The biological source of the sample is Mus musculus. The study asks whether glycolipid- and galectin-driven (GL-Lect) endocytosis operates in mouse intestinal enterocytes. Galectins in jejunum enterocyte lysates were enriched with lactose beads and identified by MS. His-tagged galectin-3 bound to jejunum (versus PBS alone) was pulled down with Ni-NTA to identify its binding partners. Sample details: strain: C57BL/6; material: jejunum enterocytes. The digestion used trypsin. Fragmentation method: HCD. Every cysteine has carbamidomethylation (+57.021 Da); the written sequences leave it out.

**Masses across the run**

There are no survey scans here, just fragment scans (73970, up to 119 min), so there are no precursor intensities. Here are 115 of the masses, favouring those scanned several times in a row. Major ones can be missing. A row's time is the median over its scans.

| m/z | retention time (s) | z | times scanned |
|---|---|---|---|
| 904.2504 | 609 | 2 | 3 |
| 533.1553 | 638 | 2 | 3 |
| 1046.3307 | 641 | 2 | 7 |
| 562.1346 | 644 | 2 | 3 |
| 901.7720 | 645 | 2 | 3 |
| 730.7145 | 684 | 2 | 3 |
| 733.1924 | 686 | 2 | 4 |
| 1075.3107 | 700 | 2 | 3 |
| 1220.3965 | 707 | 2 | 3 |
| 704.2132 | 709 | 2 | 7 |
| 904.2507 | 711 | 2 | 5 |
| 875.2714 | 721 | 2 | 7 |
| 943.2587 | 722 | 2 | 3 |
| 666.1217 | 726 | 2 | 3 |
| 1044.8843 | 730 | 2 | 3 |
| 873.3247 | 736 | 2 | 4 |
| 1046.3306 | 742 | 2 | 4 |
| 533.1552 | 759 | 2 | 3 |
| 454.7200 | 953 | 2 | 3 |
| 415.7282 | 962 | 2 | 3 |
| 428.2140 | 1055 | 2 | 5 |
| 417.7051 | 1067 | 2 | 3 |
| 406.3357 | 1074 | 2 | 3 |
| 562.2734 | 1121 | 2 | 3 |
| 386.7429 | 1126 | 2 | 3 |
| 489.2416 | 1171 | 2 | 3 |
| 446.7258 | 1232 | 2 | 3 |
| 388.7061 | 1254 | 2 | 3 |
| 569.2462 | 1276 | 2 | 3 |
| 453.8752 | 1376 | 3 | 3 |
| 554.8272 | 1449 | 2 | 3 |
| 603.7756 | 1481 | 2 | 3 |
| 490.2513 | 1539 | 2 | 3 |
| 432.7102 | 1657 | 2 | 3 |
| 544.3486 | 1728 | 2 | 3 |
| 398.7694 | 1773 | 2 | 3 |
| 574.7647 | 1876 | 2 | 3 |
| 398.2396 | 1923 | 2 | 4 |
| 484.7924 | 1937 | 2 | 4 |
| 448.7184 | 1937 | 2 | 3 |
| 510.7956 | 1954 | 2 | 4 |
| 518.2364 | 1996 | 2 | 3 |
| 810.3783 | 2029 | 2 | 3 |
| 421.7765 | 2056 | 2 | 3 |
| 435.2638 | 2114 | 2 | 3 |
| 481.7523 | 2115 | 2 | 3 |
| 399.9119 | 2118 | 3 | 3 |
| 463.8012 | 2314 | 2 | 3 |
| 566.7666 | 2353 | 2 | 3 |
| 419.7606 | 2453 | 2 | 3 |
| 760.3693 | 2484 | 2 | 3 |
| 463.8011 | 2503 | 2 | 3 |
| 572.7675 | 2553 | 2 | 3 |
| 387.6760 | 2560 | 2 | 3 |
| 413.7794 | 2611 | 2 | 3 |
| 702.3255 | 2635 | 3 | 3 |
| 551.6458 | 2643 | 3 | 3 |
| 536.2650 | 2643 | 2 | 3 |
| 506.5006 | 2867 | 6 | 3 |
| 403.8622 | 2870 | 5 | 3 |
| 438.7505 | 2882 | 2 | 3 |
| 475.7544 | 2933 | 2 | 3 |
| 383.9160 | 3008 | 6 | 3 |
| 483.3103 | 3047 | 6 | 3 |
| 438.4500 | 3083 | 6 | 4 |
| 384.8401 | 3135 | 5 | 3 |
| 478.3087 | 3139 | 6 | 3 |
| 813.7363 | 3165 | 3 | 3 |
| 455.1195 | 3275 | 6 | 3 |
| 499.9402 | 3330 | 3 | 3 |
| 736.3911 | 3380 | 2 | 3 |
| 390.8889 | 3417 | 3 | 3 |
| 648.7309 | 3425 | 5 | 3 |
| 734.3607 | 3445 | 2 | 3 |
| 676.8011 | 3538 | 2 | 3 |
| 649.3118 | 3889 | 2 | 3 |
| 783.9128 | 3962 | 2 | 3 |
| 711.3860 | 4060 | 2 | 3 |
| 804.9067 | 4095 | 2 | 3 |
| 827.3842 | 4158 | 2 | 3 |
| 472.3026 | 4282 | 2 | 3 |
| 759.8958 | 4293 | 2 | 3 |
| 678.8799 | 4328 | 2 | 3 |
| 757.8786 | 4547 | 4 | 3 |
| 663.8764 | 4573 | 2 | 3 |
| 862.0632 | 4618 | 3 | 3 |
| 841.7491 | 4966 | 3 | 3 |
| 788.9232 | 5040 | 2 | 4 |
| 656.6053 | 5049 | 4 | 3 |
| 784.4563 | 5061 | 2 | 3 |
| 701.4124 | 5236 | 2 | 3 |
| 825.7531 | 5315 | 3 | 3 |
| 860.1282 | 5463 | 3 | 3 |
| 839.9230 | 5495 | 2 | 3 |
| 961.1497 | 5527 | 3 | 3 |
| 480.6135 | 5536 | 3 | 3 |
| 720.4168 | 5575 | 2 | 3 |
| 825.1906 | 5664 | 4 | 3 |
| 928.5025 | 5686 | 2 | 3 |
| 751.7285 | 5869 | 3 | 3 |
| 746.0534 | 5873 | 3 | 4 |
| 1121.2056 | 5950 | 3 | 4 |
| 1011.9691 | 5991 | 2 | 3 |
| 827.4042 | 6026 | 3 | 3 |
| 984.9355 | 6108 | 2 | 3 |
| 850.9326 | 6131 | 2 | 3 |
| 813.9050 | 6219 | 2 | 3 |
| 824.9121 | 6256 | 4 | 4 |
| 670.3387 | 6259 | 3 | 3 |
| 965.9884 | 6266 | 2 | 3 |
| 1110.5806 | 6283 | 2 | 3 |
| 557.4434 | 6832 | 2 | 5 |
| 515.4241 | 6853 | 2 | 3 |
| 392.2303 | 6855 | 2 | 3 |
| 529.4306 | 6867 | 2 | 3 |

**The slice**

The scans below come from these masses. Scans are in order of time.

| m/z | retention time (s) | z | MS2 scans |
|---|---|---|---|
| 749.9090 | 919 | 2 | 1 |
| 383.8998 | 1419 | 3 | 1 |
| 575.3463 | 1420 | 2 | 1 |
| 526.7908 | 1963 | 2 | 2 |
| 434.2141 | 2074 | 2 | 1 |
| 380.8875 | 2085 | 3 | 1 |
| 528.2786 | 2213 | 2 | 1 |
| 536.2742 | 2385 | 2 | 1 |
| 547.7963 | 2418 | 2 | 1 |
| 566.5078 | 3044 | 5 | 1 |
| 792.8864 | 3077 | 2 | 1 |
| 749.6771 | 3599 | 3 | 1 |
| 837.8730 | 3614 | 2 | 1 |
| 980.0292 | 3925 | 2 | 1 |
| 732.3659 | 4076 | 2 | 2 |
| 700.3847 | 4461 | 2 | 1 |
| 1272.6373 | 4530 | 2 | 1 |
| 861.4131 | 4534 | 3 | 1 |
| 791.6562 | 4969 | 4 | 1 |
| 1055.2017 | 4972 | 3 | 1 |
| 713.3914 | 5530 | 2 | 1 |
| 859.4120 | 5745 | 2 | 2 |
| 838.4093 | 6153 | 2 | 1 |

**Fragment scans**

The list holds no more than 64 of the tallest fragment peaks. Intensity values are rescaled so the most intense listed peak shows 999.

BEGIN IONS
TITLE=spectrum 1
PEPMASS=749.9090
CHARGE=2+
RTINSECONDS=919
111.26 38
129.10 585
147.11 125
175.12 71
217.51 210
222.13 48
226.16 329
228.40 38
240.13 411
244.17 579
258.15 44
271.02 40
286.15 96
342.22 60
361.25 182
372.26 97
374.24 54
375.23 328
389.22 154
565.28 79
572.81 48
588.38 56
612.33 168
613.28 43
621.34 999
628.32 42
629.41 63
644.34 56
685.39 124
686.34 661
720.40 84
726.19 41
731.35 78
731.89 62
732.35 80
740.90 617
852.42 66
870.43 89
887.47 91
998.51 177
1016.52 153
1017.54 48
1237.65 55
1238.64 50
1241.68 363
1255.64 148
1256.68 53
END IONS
What it could be: {"EKPKEEEKEKPK": "confident"}
Peak identities: y1-H2O = 129.10, y1 = 147.11, y2-H2O = 226.16, b2-H2O = 240.13, y2 = 244.17, b2 = 258.15, y3 = 372.26, y9++ = 572.81, b5 = 612.33, internal PKEEE = 613.28, y10++ = 621.34, y5 = 629.41, y11++ = 685.39, parent-H2O++ = 740.90, b7-H2O = 852.42, b7 = 870.43, y7 = 887.47, b8 = 998.51, y8 = 1016.52, b10-H2O = 1237.65, b10-NH3 = 1238.64, y10 = 1241.68, b10 = 1255.64

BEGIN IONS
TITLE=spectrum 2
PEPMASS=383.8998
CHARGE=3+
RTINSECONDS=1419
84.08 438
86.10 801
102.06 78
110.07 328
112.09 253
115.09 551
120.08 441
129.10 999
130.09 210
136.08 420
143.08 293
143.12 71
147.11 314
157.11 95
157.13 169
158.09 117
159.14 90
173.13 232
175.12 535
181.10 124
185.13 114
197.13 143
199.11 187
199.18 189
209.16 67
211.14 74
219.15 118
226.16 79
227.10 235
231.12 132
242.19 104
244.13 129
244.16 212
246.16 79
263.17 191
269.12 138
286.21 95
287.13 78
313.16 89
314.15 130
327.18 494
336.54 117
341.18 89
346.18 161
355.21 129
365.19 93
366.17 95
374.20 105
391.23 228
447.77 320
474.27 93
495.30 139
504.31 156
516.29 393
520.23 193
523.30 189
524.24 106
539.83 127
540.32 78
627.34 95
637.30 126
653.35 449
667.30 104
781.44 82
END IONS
What it could be: {"AALLKHGLGNR": "confident"}
Peak identities: imm K-NH3 = 84.08, imm L/I = 86.10, imm H = 110.07, imm R-NH3 = 112.09, a2 = 115.09, b2 = 143.08, y1-H2O = 157.11, y1-NH3 = 158.09, y1 = 175.12, y6++ = 327.18, y9+++ = 336.54, y3 = 346.18, internal HGLG = 365.19, y7++ = 391.23, y8++ = 447.77, y9++ = 504.31, y5 = 516.29, y10++ = 539.83, y6 = 653.35, y7 = 781.44

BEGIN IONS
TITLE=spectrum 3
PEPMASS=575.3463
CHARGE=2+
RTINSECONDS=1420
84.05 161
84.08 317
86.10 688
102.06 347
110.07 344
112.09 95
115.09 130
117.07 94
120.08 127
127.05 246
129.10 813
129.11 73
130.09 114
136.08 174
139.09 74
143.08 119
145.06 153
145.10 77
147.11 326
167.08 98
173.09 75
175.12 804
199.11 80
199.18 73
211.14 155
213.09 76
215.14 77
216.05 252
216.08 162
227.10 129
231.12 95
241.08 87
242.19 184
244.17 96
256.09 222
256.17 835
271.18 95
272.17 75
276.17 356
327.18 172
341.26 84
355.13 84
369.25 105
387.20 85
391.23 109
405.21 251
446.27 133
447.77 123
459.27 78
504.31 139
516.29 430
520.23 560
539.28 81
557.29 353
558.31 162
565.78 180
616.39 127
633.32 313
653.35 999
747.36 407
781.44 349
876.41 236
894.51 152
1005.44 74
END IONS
The same neutral mass as scan 2, at another charge and at about the same time. The peaks in common include scan 2's y1, y5, y6, y6++, y7, y7++, y8++ and y9++.
What it could be: {"AALLKHGLGNR": "confident"}
Peak identities: imm K-NH3 = 84.08, imm L/I = 86.10, imm H = 110.07, imm R-NH3 = 112.09, a2 = 115.09, imm R = 129.11, b2 = 143.08, y1 = 175.12, b3 = 256.17, y6++ = 327.18, a4 = 341.26, b4 = 369.25, y7++ = 391.23, y8++ = 447.77, y4 = 459.27, y9++ = 504.31, y5 = 516.29, b6-H2O = 616.39, y6 = 653.35, y7 = 781.44

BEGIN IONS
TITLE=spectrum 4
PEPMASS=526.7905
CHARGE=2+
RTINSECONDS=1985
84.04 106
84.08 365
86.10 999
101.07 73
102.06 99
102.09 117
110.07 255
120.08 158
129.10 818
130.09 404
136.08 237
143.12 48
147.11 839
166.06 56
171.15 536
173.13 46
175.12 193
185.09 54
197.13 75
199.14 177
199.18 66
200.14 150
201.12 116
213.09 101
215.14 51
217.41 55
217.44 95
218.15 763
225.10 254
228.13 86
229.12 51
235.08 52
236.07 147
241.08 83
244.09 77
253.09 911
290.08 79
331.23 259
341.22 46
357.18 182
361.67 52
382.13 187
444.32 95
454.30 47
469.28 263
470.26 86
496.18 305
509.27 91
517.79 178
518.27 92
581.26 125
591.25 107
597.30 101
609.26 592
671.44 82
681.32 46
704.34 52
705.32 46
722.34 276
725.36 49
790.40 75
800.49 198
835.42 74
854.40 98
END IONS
What it could be: {"DHENIIIAK": "confident"}
Peak identities: imm E-H2O = 84.04, imm K-NH3 = 84.08, imm L/I = 86.10, imm E = 102.06, imm H = 110.07, y1-H2O = 129.10, y1-NH3 = 130.09, y1 = 147.11, y2-H2O = 200.14, y2-NH3 = 201.12, y2 = 218.15, a2 = 225.10, internal NI = 228.13, b2-H2O = 235.08, internal EN = 244.09, b2 = 253.09, y3 = 331.23, internal NII = 341.22, internal ENI = 357.18, b6++ = 361.67, b3 = 382.13, y4 = 444.32, internal NIII = 454.30, y8++ = 469.28, internal ENII = 470.26, b4 = 496.18, parent-H2O++ = 517.79, parent-NH3++ = 518.27, a5 = 581.26, b5-H2O = 591.25, b5 = 609.26, y6 = 671.44, b6-H2O = 704.34, b6-NH3 = 705.32, b6 = 722.34, y7 = 800.49, b7 = 835.42

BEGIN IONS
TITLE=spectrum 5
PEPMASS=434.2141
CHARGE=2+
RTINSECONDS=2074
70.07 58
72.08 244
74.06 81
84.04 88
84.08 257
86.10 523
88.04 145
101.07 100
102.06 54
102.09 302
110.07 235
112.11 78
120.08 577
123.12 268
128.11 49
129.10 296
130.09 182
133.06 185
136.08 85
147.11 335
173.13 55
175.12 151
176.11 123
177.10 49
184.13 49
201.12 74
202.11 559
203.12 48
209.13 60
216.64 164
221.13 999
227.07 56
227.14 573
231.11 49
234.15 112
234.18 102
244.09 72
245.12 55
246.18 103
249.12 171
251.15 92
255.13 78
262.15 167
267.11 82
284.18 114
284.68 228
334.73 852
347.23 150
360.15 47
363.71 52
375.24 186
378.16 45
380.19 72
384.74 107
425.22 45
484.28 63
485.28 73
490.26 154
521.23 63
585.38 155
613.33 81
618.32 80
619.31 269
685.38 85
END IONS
What it could be: {"TFEDISR": "confident"}
Peak identities: a1 = 74.06, imm E-H2O = 84.04, imm L/I = 86.10, imm D = 88.04, imm E = 102.06, imm F = 120.08, y1 = 175.12, a2 = 221.13, b2-H2O = 231.11, y2-NH3 = 245.12, b2 = 249.12, y2 = 262.15, b3-H2O = 360.15, y3 = 375.24, b3 = 378.16, y4 = 490.26, y5 = 619.31

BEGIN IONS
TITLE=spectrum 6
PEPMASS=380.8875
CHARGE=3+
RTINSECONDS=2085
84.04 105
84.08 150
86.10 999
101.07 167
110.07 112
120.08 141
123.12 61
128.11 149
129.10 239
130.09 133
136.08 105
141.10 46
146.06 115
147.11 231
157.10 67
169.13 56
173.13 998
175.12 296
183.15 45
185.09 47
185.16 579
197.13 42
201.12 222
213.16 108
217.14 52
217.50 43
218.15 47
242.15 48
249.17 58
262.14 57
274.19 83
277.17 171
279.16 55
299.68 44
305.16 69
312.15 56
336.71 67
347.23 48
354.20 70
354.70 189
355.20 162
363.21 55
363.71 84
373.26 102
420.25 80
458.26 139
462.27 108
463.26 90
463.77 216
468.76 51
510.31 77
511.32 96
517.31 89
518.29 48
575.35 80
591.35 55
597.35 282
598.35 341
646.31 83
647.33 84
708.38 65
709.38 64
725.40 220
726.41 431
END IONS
What it could be: {"TLSVKNVSHR": "unlikely", "TNRPPLSLSR": "unlikely"}
The fragments do not clearly separate these candidates.
Peak identities, assuming the first: imm K-NH3 = 84.08, imm L/I = 86.10, imm H = 110.07, y1 = 175.12, b2-H2O = 197.13, y7++ = 420.25, y8++ = 463.77, b5-H2O = 511.32
Apparently also in the isolation window: VLSIQSHVVR (3+, m/z 379.90): b2 = 213.16, y2 = 274.19, y3 = 373.26, y4 = 510.31, y5 = 597.35, y6 = 725.40

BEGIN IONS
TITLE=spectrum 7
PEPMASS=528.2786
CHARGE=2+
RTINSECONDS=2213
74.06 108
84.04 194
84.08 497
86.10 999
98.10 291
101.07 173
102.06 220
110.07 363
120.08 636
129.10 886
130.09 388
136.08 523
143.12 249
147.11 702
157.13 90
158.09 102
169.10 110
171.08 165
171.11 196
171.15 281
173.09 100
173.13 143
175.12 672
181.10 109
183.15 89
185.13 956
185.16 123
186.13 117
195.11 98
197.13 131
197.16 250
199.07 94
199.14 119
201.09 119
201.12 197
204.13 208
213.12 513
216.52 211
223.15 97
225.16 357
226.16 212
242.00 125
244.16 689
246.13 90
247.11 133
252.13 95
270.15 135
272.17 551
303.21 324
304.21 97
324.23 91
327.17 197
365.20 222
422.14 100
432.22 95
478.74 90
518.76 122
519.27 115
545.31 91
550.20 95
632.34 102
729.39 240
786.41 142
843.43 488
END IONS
What it could be: {"(+26.02)-VSGGPSLEQR": "likely"}
Peak identities: imm E-H2O = 84.04, imm L/I = 86.10, a1 = 98.10, imm Q = 101.07, imm E = 102.06, y1-NH3 = 158.09, y1 = 175.12, a2 = 185.13, b2-H2O = 195.11, b2 = 213.12, b3-H2O = 252.13, b3 = 270.15, b4 = 327.17, y6++ = 365.20, y3 = 432.22, parent-H2O++ = 519.27, y4 = 545.31, y5 = 632.34, y6 = 729.39, y7 = 786.41, y8 = 843.43

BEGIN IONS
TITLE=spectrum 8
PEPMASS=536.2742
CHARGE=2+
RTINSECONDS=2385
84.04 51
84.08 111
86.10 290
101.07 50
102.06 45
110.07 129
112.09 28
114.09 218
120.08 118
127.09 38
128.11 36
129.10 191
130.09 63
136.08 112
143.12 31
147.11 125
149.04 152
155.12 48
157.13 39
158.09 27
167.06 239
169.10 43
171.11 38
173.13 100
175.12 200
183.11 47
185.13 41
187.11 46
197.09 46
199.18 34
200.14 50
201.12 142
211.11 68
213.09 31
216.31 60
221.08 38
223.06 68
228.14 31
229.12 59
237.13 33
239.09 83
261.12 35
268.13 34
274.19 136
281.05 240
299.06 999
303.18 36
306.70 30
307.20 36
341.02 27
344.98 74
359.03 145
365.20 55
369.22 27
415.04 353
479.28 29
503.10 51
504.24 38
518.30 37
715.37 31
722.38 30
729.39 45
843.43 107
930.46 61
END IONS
What it could be: {"(+42.01)-VSGGPSLEQR": "likely"}
Peak identities: imm E-H2O = 84.04, imm L/I = 86.10, imm Q = 101.07, imm E = 102.06, imm R-NH3 = 112.09, a1 = 114.09, y1-NH3 = 158.09, y1 = 175.12, a2 = 201.12, b2-H2O = 211.11, b2 = 229.12, b3-H2O = 268.13, y2 = 303.18, y6++ = 365.20, y6 = 729.39, y8 = 843.43, y9 = 930.46

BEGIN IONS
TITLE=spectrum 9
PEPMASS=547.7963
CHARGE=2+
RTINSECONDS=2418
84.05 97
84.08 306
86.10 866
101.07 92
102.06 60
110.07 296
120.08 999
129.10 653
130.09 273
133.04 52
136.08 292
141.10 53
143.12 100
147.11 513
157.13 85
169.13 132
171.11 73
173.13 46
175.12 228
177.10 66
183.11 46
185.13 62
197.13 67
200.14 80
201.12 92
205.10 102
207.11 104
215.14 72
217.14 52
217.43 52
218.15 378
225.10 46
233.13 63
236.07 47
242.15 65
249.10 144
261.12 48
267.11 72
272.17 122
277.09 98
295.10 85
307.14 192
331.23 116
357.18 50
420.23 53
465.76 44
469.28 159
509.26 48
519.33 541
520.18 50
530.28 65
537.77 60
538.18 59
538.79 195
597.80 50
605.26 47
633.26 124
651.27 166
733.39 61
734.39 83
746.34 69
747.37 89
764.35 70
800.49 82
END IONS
Against scan 4, this peptide measures about 42.01 Da heavier. The peaks in common include scan 4's y1, y2, y3, y7 and y8++. Moved by the same mass: that scan's b2 to 295.10, b5 to 651.27, b6 to 764.35.
What it could be: {"(+42.01)-DHENIIIAK": "probable"}
Peak identities: imm E-H2O = 84.05, imm K-NH3 = 84.08, imm L/I = 86.10, imm E = 102.06, imm H = 110.07, y1-H2O = 129.10, y1-NH3 = 130.09, y1 = 147.11, y2-H2O = 200.14, y2-NH3 = 201.12, y2 = 218.15, a2 = 267.11, b2-H2O = 277.09, b2 = 295.10, y3 = 331.23, internal ENI = 357.18, y8++ = 469.28, b4-H2O = 520.18, parent-H2O++ = 538.79, b5-H2O = 633.26, b5 = 651.27, b6-H2O = 746.34, b6 = 764.35, y7 = 800.49

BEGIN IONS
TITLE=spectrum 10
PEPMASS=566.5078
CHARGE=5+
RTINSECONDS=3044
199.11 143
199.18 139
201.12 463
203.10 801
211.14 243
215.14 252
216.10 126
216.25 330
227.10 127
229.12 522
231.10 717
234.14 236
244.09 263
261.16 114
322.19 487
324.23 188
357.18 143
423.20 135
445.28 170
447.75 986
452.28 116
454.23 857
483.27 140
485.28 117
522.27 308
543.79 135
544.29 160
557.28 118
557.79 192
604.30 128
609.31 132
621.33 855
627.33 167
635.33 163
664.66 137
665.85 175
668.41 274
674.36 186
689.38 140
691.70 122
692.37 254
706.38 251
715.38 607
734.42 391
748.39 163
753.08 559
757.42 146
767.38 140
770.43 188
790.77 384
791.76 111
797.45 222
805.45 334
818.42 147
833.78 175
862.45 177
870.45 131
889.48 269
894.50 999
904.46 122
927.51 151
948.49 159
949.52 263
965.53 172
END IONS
What it could be: {"TEVEIIASRPTSTIIMHSHHLQISK": "probable"}
Peak identities: a2 = 203.10, b2 = 231.10, y2 = 234.14, y9++ = 543.79, y9++ M+1 = 544.29, y10++ = 609.31, b17+++ = 627.33, y11++ = 665.85, y18+++ = 691.70, y19+++ = 715.38, y20+++ = 753.08, y21+++ = 790.77, b15-H2O++ = 797.45, y22+++ = 833.78, y8 = 949.52
Apparently also in the isolation window: GHEVVVIAPEASIHIK (3+, m/z 566.99): b4 = 423.20, b5 = 522.27, b6 = 621.33, y6 = 668.41, b7 = 734.42, b8 = 805.45, y8 = 894.50, y9 = 965.53

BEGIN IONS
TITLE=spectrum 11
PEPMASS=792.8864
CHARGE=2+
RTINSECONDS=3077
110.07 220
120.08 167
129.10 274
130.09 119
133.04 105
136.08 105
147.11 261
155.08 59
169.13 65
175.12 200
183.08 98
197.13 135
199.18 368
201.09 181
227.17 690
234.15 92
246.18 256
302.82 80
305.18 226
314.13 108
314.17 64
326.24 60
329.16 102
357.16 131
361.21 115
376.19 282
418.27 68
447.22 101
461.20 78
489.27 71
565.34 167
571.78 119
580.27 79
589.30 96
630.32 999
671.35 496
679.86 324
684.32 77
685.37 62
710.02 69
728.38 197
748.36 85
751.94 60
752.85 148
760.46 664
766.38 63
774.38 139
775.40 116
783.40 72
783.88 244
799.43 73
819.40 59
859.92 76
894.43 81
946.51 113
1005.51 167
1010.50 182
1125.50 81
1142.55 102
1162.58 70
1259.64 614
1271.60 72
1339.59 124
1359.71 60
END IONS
What it could be: {"(+42.01)-SALEHSVQCAVDVK": "likely"}
Peak identities: imm H = 110.07, y1-H2O = 129.10, y1-NH3 = 130.09, imm C(cam) = 133.04, y1 = 147.11, b2-H2O = 183.08, b2 = 201.09, y2 = 246.18, b3 = 314.17, y3 = 361.21, y10++ = 571.78, b5 = 580.27, b7-H2O = 748.36, b7 = 766.38, parent-H2O++ = 783.88, y7 = 819.40, b8 = 894.43, y9 = 1005.51, b10 = 1125.50, y10 = 1142.55, y11 = 1271.60, b12 = 1339.59

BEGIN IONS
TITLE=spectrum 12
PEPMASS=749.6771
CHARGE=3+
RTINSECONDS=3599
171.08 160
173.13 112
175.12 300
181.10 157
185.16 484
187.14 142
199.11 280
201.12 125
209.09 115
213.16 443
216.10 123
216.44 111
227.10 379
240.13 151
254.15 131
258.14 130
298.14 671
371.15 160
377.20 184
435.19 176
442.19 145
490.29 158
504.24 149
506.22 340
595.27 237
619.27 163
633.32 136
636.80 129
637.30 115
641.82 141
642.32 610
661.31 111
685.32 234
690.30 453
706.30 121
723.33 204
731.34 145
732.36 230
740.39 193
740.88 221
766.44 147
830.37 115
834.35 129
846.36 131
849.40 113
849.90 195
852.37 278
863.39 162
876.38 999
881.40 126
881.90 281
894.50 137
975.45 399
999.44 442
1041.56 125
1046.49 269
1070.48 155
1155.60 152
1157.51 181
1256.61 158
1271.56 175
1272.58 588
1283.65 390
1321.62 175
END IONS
What it could be: {"QKEFTDNINSAFEQGDFEK": "probable"}
Peak identities: b2-NH3 = 240.13, y2-H2O = 258.14, y5++ = 298.14, internal SAFE = 435.19, y5 = 595.27, y6-NH3 = 706.30, y6 = 723.33, b6-H2O = 731.34, y7-H2O = 834.35, b7-NH3 = 846.36, y7 = 852.37, b7 = 863.39, y8 = 999.44, y9 = 1070.48, y10 = 1157.51, y11 = 1271.56
Apparently also in the isolation window: EPPEAVWADDVDR (2+, m/z 749.84): y1 = 175.12, b2 = 227.10, y4 = 504.24, y5 = 619.27, y6 = 690.30, y7 = 876.38, y8 = 975.45, y9 = 1046.49, y11 = 1272.58

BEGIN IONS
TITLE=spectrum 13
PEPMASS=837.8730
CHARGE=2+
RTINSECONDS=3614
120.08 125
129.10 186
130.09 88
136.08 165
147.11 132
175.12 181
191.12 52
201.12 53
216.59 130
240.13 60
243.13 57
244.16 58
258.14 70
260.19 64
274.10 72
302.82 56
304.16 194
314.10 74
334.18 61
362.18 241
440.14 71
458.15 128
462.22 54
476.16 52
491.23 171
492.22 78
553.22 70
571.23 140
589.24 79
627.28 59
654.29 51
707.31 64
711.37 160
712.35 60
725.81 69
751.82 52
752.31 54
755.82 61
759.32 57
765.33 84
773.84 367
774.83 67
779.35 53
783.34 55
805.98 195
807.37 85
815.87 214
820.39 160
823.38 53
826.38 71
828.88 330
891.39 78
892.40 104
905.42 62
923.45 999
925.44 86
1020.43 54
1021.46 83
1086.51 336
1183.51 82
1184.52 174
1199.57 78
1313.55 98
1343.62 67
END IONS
What it could be: {"DSEGSLYPDGSSGYLK": "probable"}
Peak identities: y1-H2O = 129.10, y1-NH3 = 130.09, imm Y = 136.08, y1 = 147.11, internal GSL-H2O = 240.13, internal GSL = 258.14, y2 = 260.19, internal SEG = 274.10, b3-H2O = 314.10, b5-H2O = 458.15, y9++ = 462.22, b5 = 476.16, b6-H2O = 571.23, b6 = 589.24, y7 = 711.37, b7 = 752.31, y8 = 826.38, parent-H2O++ = 828.88, y9-H2O = 905.42, y9 = 923.45, y10 = 1086.51, y11 = 1199.57, y13 = 1343.62

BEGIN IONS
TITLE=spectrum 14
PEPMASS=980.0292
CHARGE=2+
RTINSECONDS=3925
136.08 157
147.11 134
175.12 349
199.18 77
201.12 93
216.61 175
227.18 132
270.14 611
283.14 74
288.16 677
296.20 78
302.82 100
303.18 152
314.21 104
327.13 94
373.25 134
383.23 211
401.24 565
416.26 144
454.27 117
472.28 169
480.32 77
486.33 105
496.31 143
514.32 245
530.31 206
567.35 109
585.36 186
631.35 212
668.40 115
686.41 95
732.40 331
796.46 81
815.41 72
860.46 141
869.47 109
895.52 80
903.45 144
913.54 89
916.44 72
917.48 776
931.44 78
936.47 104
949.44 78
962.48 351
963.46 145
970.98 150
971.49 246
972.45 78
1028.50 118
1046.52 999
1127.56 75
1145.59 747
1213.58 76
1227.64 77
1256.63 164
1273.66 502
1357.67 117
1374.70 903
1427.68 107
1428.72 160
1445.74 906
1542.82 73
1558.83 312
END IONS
What it could be: {"SSLLLATQVEGQTTNLQR": "confident"}
Peak identities: y1 = 175.12, internal LL-CO = 199.18, internal SL = 201.12, internal LL = 227.18, b3-H2O = 270.14, b3 = 288.16, internal SLL-H2O = 296.20, y2 = 303.18, internal SLL = 314.21, a4 = 373.25, b4-H2O = 383.23, b4 = 401.24, y3 = 416.26, a5 = 486.33, b5-H2O = 496.31, b5 = 514.32, y4 = 530.31, b6-H2O = 567.35, b6 = 585.36, y5 = 631.35, b7-H2O = 668.40, b7 = 686.41, y6 = 732.40, b8-H2O = 796.46, y7 = 860.46, b9-H2O = 895.52, b9 = 913.54, y8 = 917.48, y9 = 1046.52, y10 = 1145.59, y11-NH3 = 1256.63, y11 = 1273.66, y12-NH3 = 1357.67, y12 = 1374.70, y13-NH3 = 1428.72, y13 = 1445.74, y14 = 1558.83

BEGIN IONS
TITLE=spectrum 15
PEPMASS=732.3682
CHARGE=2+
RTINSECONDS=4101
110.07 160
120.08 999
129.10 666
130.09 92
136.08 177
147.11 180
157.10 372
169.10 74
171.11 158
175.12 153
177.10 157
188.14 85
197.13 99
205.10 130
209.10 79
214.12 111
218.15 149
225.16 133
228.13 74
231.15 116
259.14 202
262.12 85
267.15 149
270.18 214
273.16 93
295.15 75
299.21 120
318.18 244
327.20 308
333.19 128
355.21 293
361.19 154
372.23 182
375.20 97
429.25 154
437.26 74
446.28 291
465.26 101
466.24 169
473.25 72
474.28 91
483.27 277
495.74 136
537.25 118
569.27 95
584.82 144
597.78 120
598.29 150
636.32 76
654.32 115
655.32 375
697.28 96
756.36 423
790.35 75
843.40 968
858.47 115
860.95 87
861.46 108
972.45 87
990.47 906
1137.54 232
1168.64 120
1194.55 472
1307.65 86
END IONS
What it could be: {"GVLGFFSTGDQHAK": "confident"}
Peak identities: imm H = 110.07, imm F = 120.08, a2 = 129.10, y1-NH3 = 130.09, y1 = 147.11, b2 = 157.10, internal LG = 171.11, internal GF-CO = 177.10, internal GF = 205.10, internal HA = 209.10, y2 = 218.15, internal FF-CO = 267.15, b3 = 270.18, internal FF = 295.15, a4 = 299.21, internal LGF = 318.18, b4 = 327.20, y3 = 355.21, y4-H2O = 465.26, y4-NH3 = 466.24, y4 = 483.27, y9++ = 495.74, y10++ = 569.27, y11++ = 597.78, y11++ M+1 = 598.29, y12++ = 654.32, y6 = 655.32, y7 = 756.36, y8 = 843.40, y9-H2O = 972.45, y9 = 990.47, y10 = 1137.54, y11 = 1194.55, y12 = 1307.65

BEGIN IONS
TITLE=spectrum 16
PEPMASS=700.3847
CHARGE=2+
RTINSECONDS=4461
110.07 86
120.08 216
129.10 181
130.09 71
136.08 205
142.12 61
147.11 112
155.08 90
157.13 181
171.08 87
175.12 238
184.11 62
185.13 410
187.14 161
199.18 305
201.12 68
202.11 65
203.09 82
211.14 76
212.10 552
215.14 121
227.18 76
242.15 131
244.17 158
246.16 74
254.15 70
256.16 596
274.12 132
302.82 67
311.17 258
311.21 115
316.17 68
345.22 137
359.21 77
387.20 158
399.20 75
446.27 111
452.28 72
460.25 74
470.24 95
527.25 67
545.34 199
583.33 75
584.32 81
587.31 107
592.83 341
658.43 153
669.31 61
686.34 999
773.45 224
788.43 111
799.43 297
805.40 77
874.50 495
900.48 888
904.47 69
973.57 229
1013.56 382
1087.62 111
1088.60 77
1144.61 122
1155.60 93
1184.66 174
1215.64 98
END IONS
What it could be: {"LAAMLTLPEDVAR": "confident"}
Peak identities: a2 = 157.13, y1 = 175.12, b2 = 185.13, internal LT-CO = 187.14, internal AM = 203.09, internal LP = 211.14, internal LT = 215.14, y2 = 246.16, b3 = 256.16, internal AAM = 274.12, internal AML = 316.17, y3 = 345.22, a4 = 359.21, b4 = 387.20, y4 = 460.25, b6-H2O = 583.33, y6-NH3 = 669.31, y6 = 686.34, y7 = 799.43, y8 = 900.48, y9 = 1013.56, y10 = 1144.61, y11 = 1215.64

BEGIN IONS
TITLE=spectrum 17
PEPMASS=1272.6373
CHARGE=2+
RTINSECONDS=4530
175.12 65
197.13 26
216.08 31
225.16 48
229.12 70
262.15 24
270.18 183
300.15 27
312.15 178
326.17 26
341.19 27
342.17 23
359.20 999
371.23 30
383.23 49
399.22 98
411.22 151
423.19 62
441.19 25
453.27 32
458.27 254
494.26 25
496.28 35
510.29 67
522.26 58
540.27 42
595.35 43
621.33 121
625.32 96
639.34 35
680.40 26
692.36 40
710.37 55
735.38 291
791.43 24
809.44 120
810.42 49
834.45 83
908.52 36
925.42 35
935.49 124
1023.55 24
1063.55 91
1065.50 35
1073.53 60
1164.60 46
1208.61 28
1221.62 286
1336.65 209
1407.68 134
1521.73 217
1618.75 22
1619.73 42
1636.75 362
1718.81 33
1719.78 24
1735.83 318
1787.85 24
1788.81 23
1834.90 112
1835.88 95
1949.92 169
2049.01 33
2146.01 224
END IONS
What it could be: {"GLVEPVDVVDNADGTQTVNYVPSR": "confident"}
Peak identities: y1 = 175.12, internal PV = 197.13, internal VE = 229.12, y2 = 262.15, b3 = 270.18, internal PVD = 312.15, internal VEP = 326.17, y3-H2O = 341.19, y3-NH3 = 342.17, y3 = 359.20, a4 = 371.23, b4 = 399.22, internal PVDV = 411.22, y4 = 458.27, b5 = 496.28, internal PVDVV = 510.29, b6 = 595.35, y5 = 621.33, internal PVDVVD = 625.32, b7-H2O = 692.36, b7 = 710.37, y6 = 735.38, b8-H2O = 791.43, b8 = 809.44, y7 = 834.45, y8 = 935.49, y9 = 1063.55, y20++ = 1073.53, y10 = 1164.60, b12 = 1208.61, y11 = 1221.62, y12 = 1336.65, y13 = 1407.68, y14 = 1521.73, y15-H2O = 1618.75, y15-NH3 = 1619.73, y15 = 1636.75, y16-NH3 = 1718.81, y16 = 1735.83, y17 = 1834.90, y18 = 1949.92

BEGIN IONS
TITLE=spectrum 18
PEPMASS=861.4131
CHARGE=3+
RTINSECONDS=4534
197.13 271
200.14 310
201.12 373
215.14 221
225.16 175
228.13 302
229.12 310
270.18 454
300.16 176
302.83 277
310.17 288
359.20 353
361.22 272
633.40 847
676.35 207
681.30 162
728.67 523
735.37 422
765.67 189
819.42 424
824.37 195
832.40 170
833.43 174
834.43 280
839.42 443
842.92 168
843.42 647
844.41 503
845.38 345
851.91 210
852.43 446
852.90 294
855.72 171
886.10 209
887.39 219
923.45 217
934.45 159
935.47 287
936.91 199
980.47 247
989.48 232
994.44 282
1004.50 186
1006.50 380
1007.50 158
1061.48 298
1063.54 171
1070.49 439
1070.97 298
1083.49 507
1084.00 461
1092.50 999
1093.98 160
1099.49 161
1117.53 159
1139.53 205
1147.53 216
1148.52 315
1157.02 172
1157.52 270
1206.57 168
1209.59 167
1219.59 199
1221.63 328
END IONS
What it could be: {"GLVEPVDVVDNADGTQTVNYVPSR and a potassium ion in place of a proton (+37.956 Da), position not fixed by the fragments": "possible"}
Peak identities: b3 = 270.18, y3 = 359.20, y6 = 735.37, parent-NH3+++ = 855.72, y16++ = 887.39, y17++ = 936.91, y18++ = 994.44, b10 = 1061.48, y9 = 1063.54, y20-H2O++ = 1083.49, y20-NH3++ = 1084.00, y20++ = 1092.50, y21-NH3++ = 1148.52, y21++ = 1157.02, b11-H2O = 1157.52, y22++ = 1206.57, y11 = 1221.63

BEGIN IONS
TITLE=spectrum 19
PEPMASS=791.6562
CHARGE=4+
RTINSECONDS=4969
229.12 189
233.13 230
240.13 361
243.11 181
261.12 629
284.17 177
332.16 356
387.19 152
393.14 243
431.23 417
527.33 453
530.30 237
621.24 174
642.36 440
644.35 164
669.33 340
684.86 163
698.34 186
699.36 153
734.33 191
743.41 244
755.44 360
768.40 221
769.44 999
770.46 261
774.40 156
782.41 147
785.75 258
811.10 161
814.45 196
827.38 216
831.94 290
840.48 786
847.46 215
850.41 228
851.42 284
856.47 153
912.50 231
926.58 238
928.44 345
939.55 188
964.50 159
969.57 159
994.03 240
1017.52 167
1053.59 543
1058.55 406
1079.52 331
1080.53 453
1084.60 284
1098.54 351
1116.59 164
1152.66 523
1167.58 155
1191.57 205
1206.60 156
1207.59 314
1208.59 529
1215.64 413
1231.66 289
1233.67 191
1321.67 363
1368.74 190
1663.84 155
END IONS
What it could be: {"LDYDNIPTVVFSHPPIGTVGLTEDEAVHK": "probable"}
Peak identities: b2 = 229.12, y2 = 284.17, internal YDN = 393.14, b5 = 621.24, y13-H2O++ = 669.33, y6 = 698.34, b6 = 734.33, y15-H2O++ = 774.40, y7 = 827.38, y16++ = 831.94, y8 = 928.44, y19++ = 1017.52, y20-NH3++ = 1058.55, y10-H2O = 1080.53, y10 = 1098.54, y21++ = 1116.59, y23++ = 1215.64
Apparently also in the isolation window: SPFVVNVAPPLDLSK (2+, m/z 791.95): b3 = 332.16, b4 = 431.23, b5 = 530.30, b7 = 743.41, y7 = 769.44, b8 = 814.45, y8 = 840.48, y9 = 939.55, y10 = 1053.59, y11 = 1152.66

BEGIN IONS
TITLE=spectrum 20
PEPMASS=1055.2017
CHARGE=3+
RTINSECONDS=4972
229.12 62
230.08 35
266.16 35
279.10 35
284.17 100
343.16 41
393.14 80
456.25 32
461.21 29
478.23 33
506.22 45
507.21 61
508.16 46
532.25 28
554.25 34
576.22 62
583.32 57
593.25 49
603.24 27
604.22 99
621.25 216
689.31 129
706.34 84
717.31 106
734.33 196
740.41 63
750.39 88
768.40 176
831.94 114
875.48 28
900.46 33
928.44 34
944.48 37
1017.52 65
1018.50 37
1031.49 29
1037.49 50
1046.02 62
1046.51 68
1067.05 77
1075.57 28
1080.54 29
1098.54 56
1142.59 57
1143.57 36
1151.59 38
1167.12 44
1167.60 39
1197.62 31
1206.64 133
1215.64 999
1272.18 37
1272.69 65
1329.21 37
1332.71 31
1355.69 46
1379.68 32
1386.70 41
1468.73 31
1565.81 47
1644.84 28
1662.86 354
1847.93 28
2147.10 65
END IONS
Same neutral mass as scan 19, at another charge and at about the same time. The peaks in common include that scan's b5, b6, y2, y8, y10, y16++, y19++ and y23++.
What it could be: {"LDYDNIPTVVFSHPPIGTVGLTEDEAVHK": "confident"}
Peak identities: b2 = 229.12, internal DN = 230.08, y2-H2O = 266.16, internal DY = 279.10, y2 = 284.17, internal DNI = 343.16, internal YDN = 393.14, internal YDNI = 506.22, b4 = 507.21, y5 = 583.32, b5-H2O = 603.24, b5-NH3 = 604.22, b5 = 621.25, a6 = 706.34, b6-NH3 = 717.31, b6 = 734.33, y16++ = 831.94, y17++ = 900.46, y8 = 928.44, y19++ = 1017.52, b9 = 1031.49, y20++ = 1067.05, y10-H2O = 1080.54, y10 = 1098.54, y22++ = 1167.12, y11 = 1197.62, y23-H2O++ = 1206.64, y23++ = 1215.64, y24++ = 1272.18, y24++ M+1 = 1272.69, y25++ = 1329.21, y13 = 1355.69, y26++ = 1386.70, y15 = 1565.81, y16-H2O = 1644.84, y16 = 1662.86, b17-H2O = 1847.93

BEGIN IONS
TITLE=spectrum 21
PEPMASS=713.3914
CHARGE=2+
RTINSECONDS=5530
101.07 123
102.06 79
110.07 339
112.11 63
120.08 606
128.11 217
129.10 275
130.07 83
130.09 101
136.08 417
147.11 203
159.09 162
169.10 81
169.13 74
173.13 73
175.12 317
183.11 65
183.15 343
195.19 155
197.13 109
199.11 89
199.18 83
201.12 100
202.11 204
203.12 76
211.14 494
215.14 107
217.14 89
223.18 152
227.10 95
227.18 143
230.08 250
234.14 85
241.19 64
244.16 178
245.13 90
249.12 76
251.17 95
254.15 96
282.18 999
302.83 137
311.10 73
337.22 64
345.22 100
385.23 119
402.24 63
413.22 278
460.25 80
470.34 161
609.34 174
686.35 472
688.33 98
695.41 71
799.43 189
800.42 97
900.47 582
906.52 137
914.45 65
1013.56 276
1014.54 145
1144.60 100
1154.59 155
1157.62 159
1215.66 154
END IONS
Against scan 16, this peptide measures about 26.01 Da heavier. Shared peaks include scan 16's y1, y3, y4, y6, y7, y8, y9 and y10. Moved by the same mass: that scan's b2 to 211.14, b3 to 282.18, b4 to 413.22.
What it could be: {"(+26.02)-LAAMLTLPEDVAR": "probable"}
Peak identities: imm E = 102.06, a1 = 112.11, y1 = 175.12, a2 = 183.15, internal LT-H2O = 197.13, internal PE-CO = 199.11, b2 = 211.14, internal LT = 215.14, internal PE = 227.10, b3 = 282.18, y3 = 345.22, a4 = 385.23, b4 = 413.22, y4 = 460.25, b6-H2O = 609.34, y6 = 686.35, y7 = 799.43, y8 = 900.47, y9 = 1013.56, y10 = 1144.60

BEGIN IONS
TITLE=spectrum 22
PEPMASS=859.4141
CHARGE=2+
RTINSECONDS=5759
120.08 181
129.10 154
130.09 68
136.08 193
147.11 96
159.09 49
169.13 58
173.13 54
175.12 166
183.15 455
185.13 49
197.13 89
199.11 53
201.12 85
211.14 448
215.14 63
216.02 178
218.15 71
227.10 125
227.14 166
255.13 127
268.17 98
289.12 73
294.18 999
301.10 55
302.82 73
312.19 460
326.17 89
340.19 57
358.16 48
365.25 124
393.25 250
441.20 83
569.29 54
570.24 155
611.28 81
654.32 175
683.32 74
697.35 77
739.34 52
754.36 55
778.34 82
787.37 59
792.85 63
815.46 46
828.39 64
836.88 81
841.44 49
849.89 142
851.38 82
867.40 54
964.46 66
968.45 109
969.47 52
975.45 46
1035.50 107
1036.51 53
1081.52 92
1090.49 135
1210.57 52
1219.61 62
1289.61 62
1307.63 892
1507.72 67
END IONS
What it could be: {"(+26.02)-DLADELALVDVM(+15.99)EDK": "possible"}
Peak identities: y1-H2O = 129.10, y1-NH3 = 130.09, y1 = 147.11, a2 = 227.14, b2 = 255.13, b3 = 326.17, b4 = 441.20, b5 = 570.24, b6 = 683.32, b7 = 754.36, y7 = 851.38, y8 = 964.46, y9 = 1035.50, b14-CH4SO = 1507.72

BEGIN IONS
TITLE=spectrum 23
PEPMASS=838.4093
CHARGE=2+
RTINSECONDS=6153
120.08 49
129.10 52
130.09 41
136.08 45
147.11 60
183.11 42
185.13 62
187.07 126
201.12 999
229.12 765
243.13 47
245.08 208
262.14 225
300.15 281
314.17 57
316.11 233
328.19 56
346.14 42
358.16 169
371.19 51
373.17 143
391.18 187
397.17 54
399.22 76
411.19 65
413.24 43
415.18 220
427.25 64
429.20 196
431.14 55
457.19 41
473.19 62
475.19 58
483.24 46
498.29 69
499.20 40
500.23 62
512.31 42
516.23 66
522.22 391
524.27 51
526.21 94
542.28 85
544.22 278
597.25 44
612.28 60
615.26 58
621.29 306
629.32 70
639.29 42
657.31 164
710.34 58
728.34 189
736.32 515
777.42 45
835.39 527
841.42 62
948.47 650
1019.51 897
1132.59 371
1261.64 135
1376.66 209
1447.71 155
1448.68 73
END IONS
What it could be: {"DLADELALVDVMEDK": "confident"}
Peak identities: y1-H2O = 129.10, y1-NH3 = 130.09, y1 = 147.11, internal LA = 185.13, internal AD = 187.07, a2 = 201.12, b2 = 229.12, internal EL = 243.13, internal DE = 245.08, y2 = 262.14, b3 = 300.15, internal ELA = 314.17, internal ADE = 316.11, internal LVD = 328.19, internal DVM = 346.14, internal DEL = 358.16, y3-H2O = 373.17, y3 = 391.18, b4-H2O = 397.17, internal ALVD = 399.22, b4 = 415.18, internal ELAL = 427.25, internal LADE = 429.20, internal DVME = 475.19, a5 = 516.23, y4 = 522.22, b5-H2O = 526.21, b5 = 544.22, y5 = 621.29, b6-H2O = 639.29, b6 = 657.31, b7-H2O = 710.34, b7 = 728.34, y6 = 736.32, y7 = 835.39, b8 = 841.42, y8 = 948.47, y9 = 1019.51, y10 = 1132.59, y11 = 1261.64, y12 = 1376.66

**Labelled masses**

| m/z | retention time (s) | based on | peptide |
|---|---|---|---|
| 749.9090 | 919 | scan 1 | EKPKEEEKEKPK |
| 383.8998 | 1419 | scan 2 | AALLKHGLGNR |
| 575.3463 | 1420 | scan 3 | AALLKHGLGNR |
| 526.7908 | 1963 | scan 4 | DHENIIIAK |
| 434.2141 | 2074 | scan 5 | TFEDISR |
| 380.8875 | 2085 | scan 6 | TLSVKNVSHR (only a guess) |
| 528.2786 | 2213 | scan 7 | (+26.02)-VSGGPSLEQR (uncertain) |
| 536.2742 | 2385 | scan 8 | (+42.01)-VSGGPSLEQR (uncertain) |
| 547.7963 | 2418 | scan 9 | (+42.01)-DHENIIIAK |
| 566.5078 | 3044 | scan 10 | TEVEIIASRPTSTIIMHSHHLQISK |
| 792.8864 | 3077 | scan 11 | (+42.01)-SALEHSVQCAVDVK (uncertain) |
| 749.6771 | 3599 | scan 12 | QKEFTDNINSAFEQGDFEK |
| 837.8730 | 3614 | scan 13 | DSEGSLYPDGSSGYLK |
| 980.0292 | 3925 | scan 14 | SSLLLATQVEGQTTNLQR |
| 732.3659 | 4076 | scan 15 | GVLGFFSTGDQHAK |
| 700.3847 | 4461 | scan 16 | LAAMLTLPEDVAR |
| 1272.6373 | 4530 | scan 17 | GLVEPVDVVDNADGTQTVNYVPSR |
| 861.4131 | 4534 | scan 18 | GLVEPVDVVDNADGTQTVNYVPSR with a potassium ion in place of a proton (+37.956 Da) (unlocalised) (only a guess) |
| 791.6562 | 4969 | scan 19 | LDYDNIPTVVFSHPPIGTVGLTEDEAVHK |
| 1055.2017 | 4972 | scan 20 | LDYDNIPTVVFSHPPIGTVGLTEDEAVHK |
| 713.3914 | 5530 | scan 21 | (+26.02)-LAAMLTLPEDVAR |
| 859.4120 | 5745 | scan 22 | (+26.02)-DLADELALVDVM(+15.99)EDK (only a guess) |
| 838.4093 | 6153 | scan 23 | DLADELALVDVMEDK |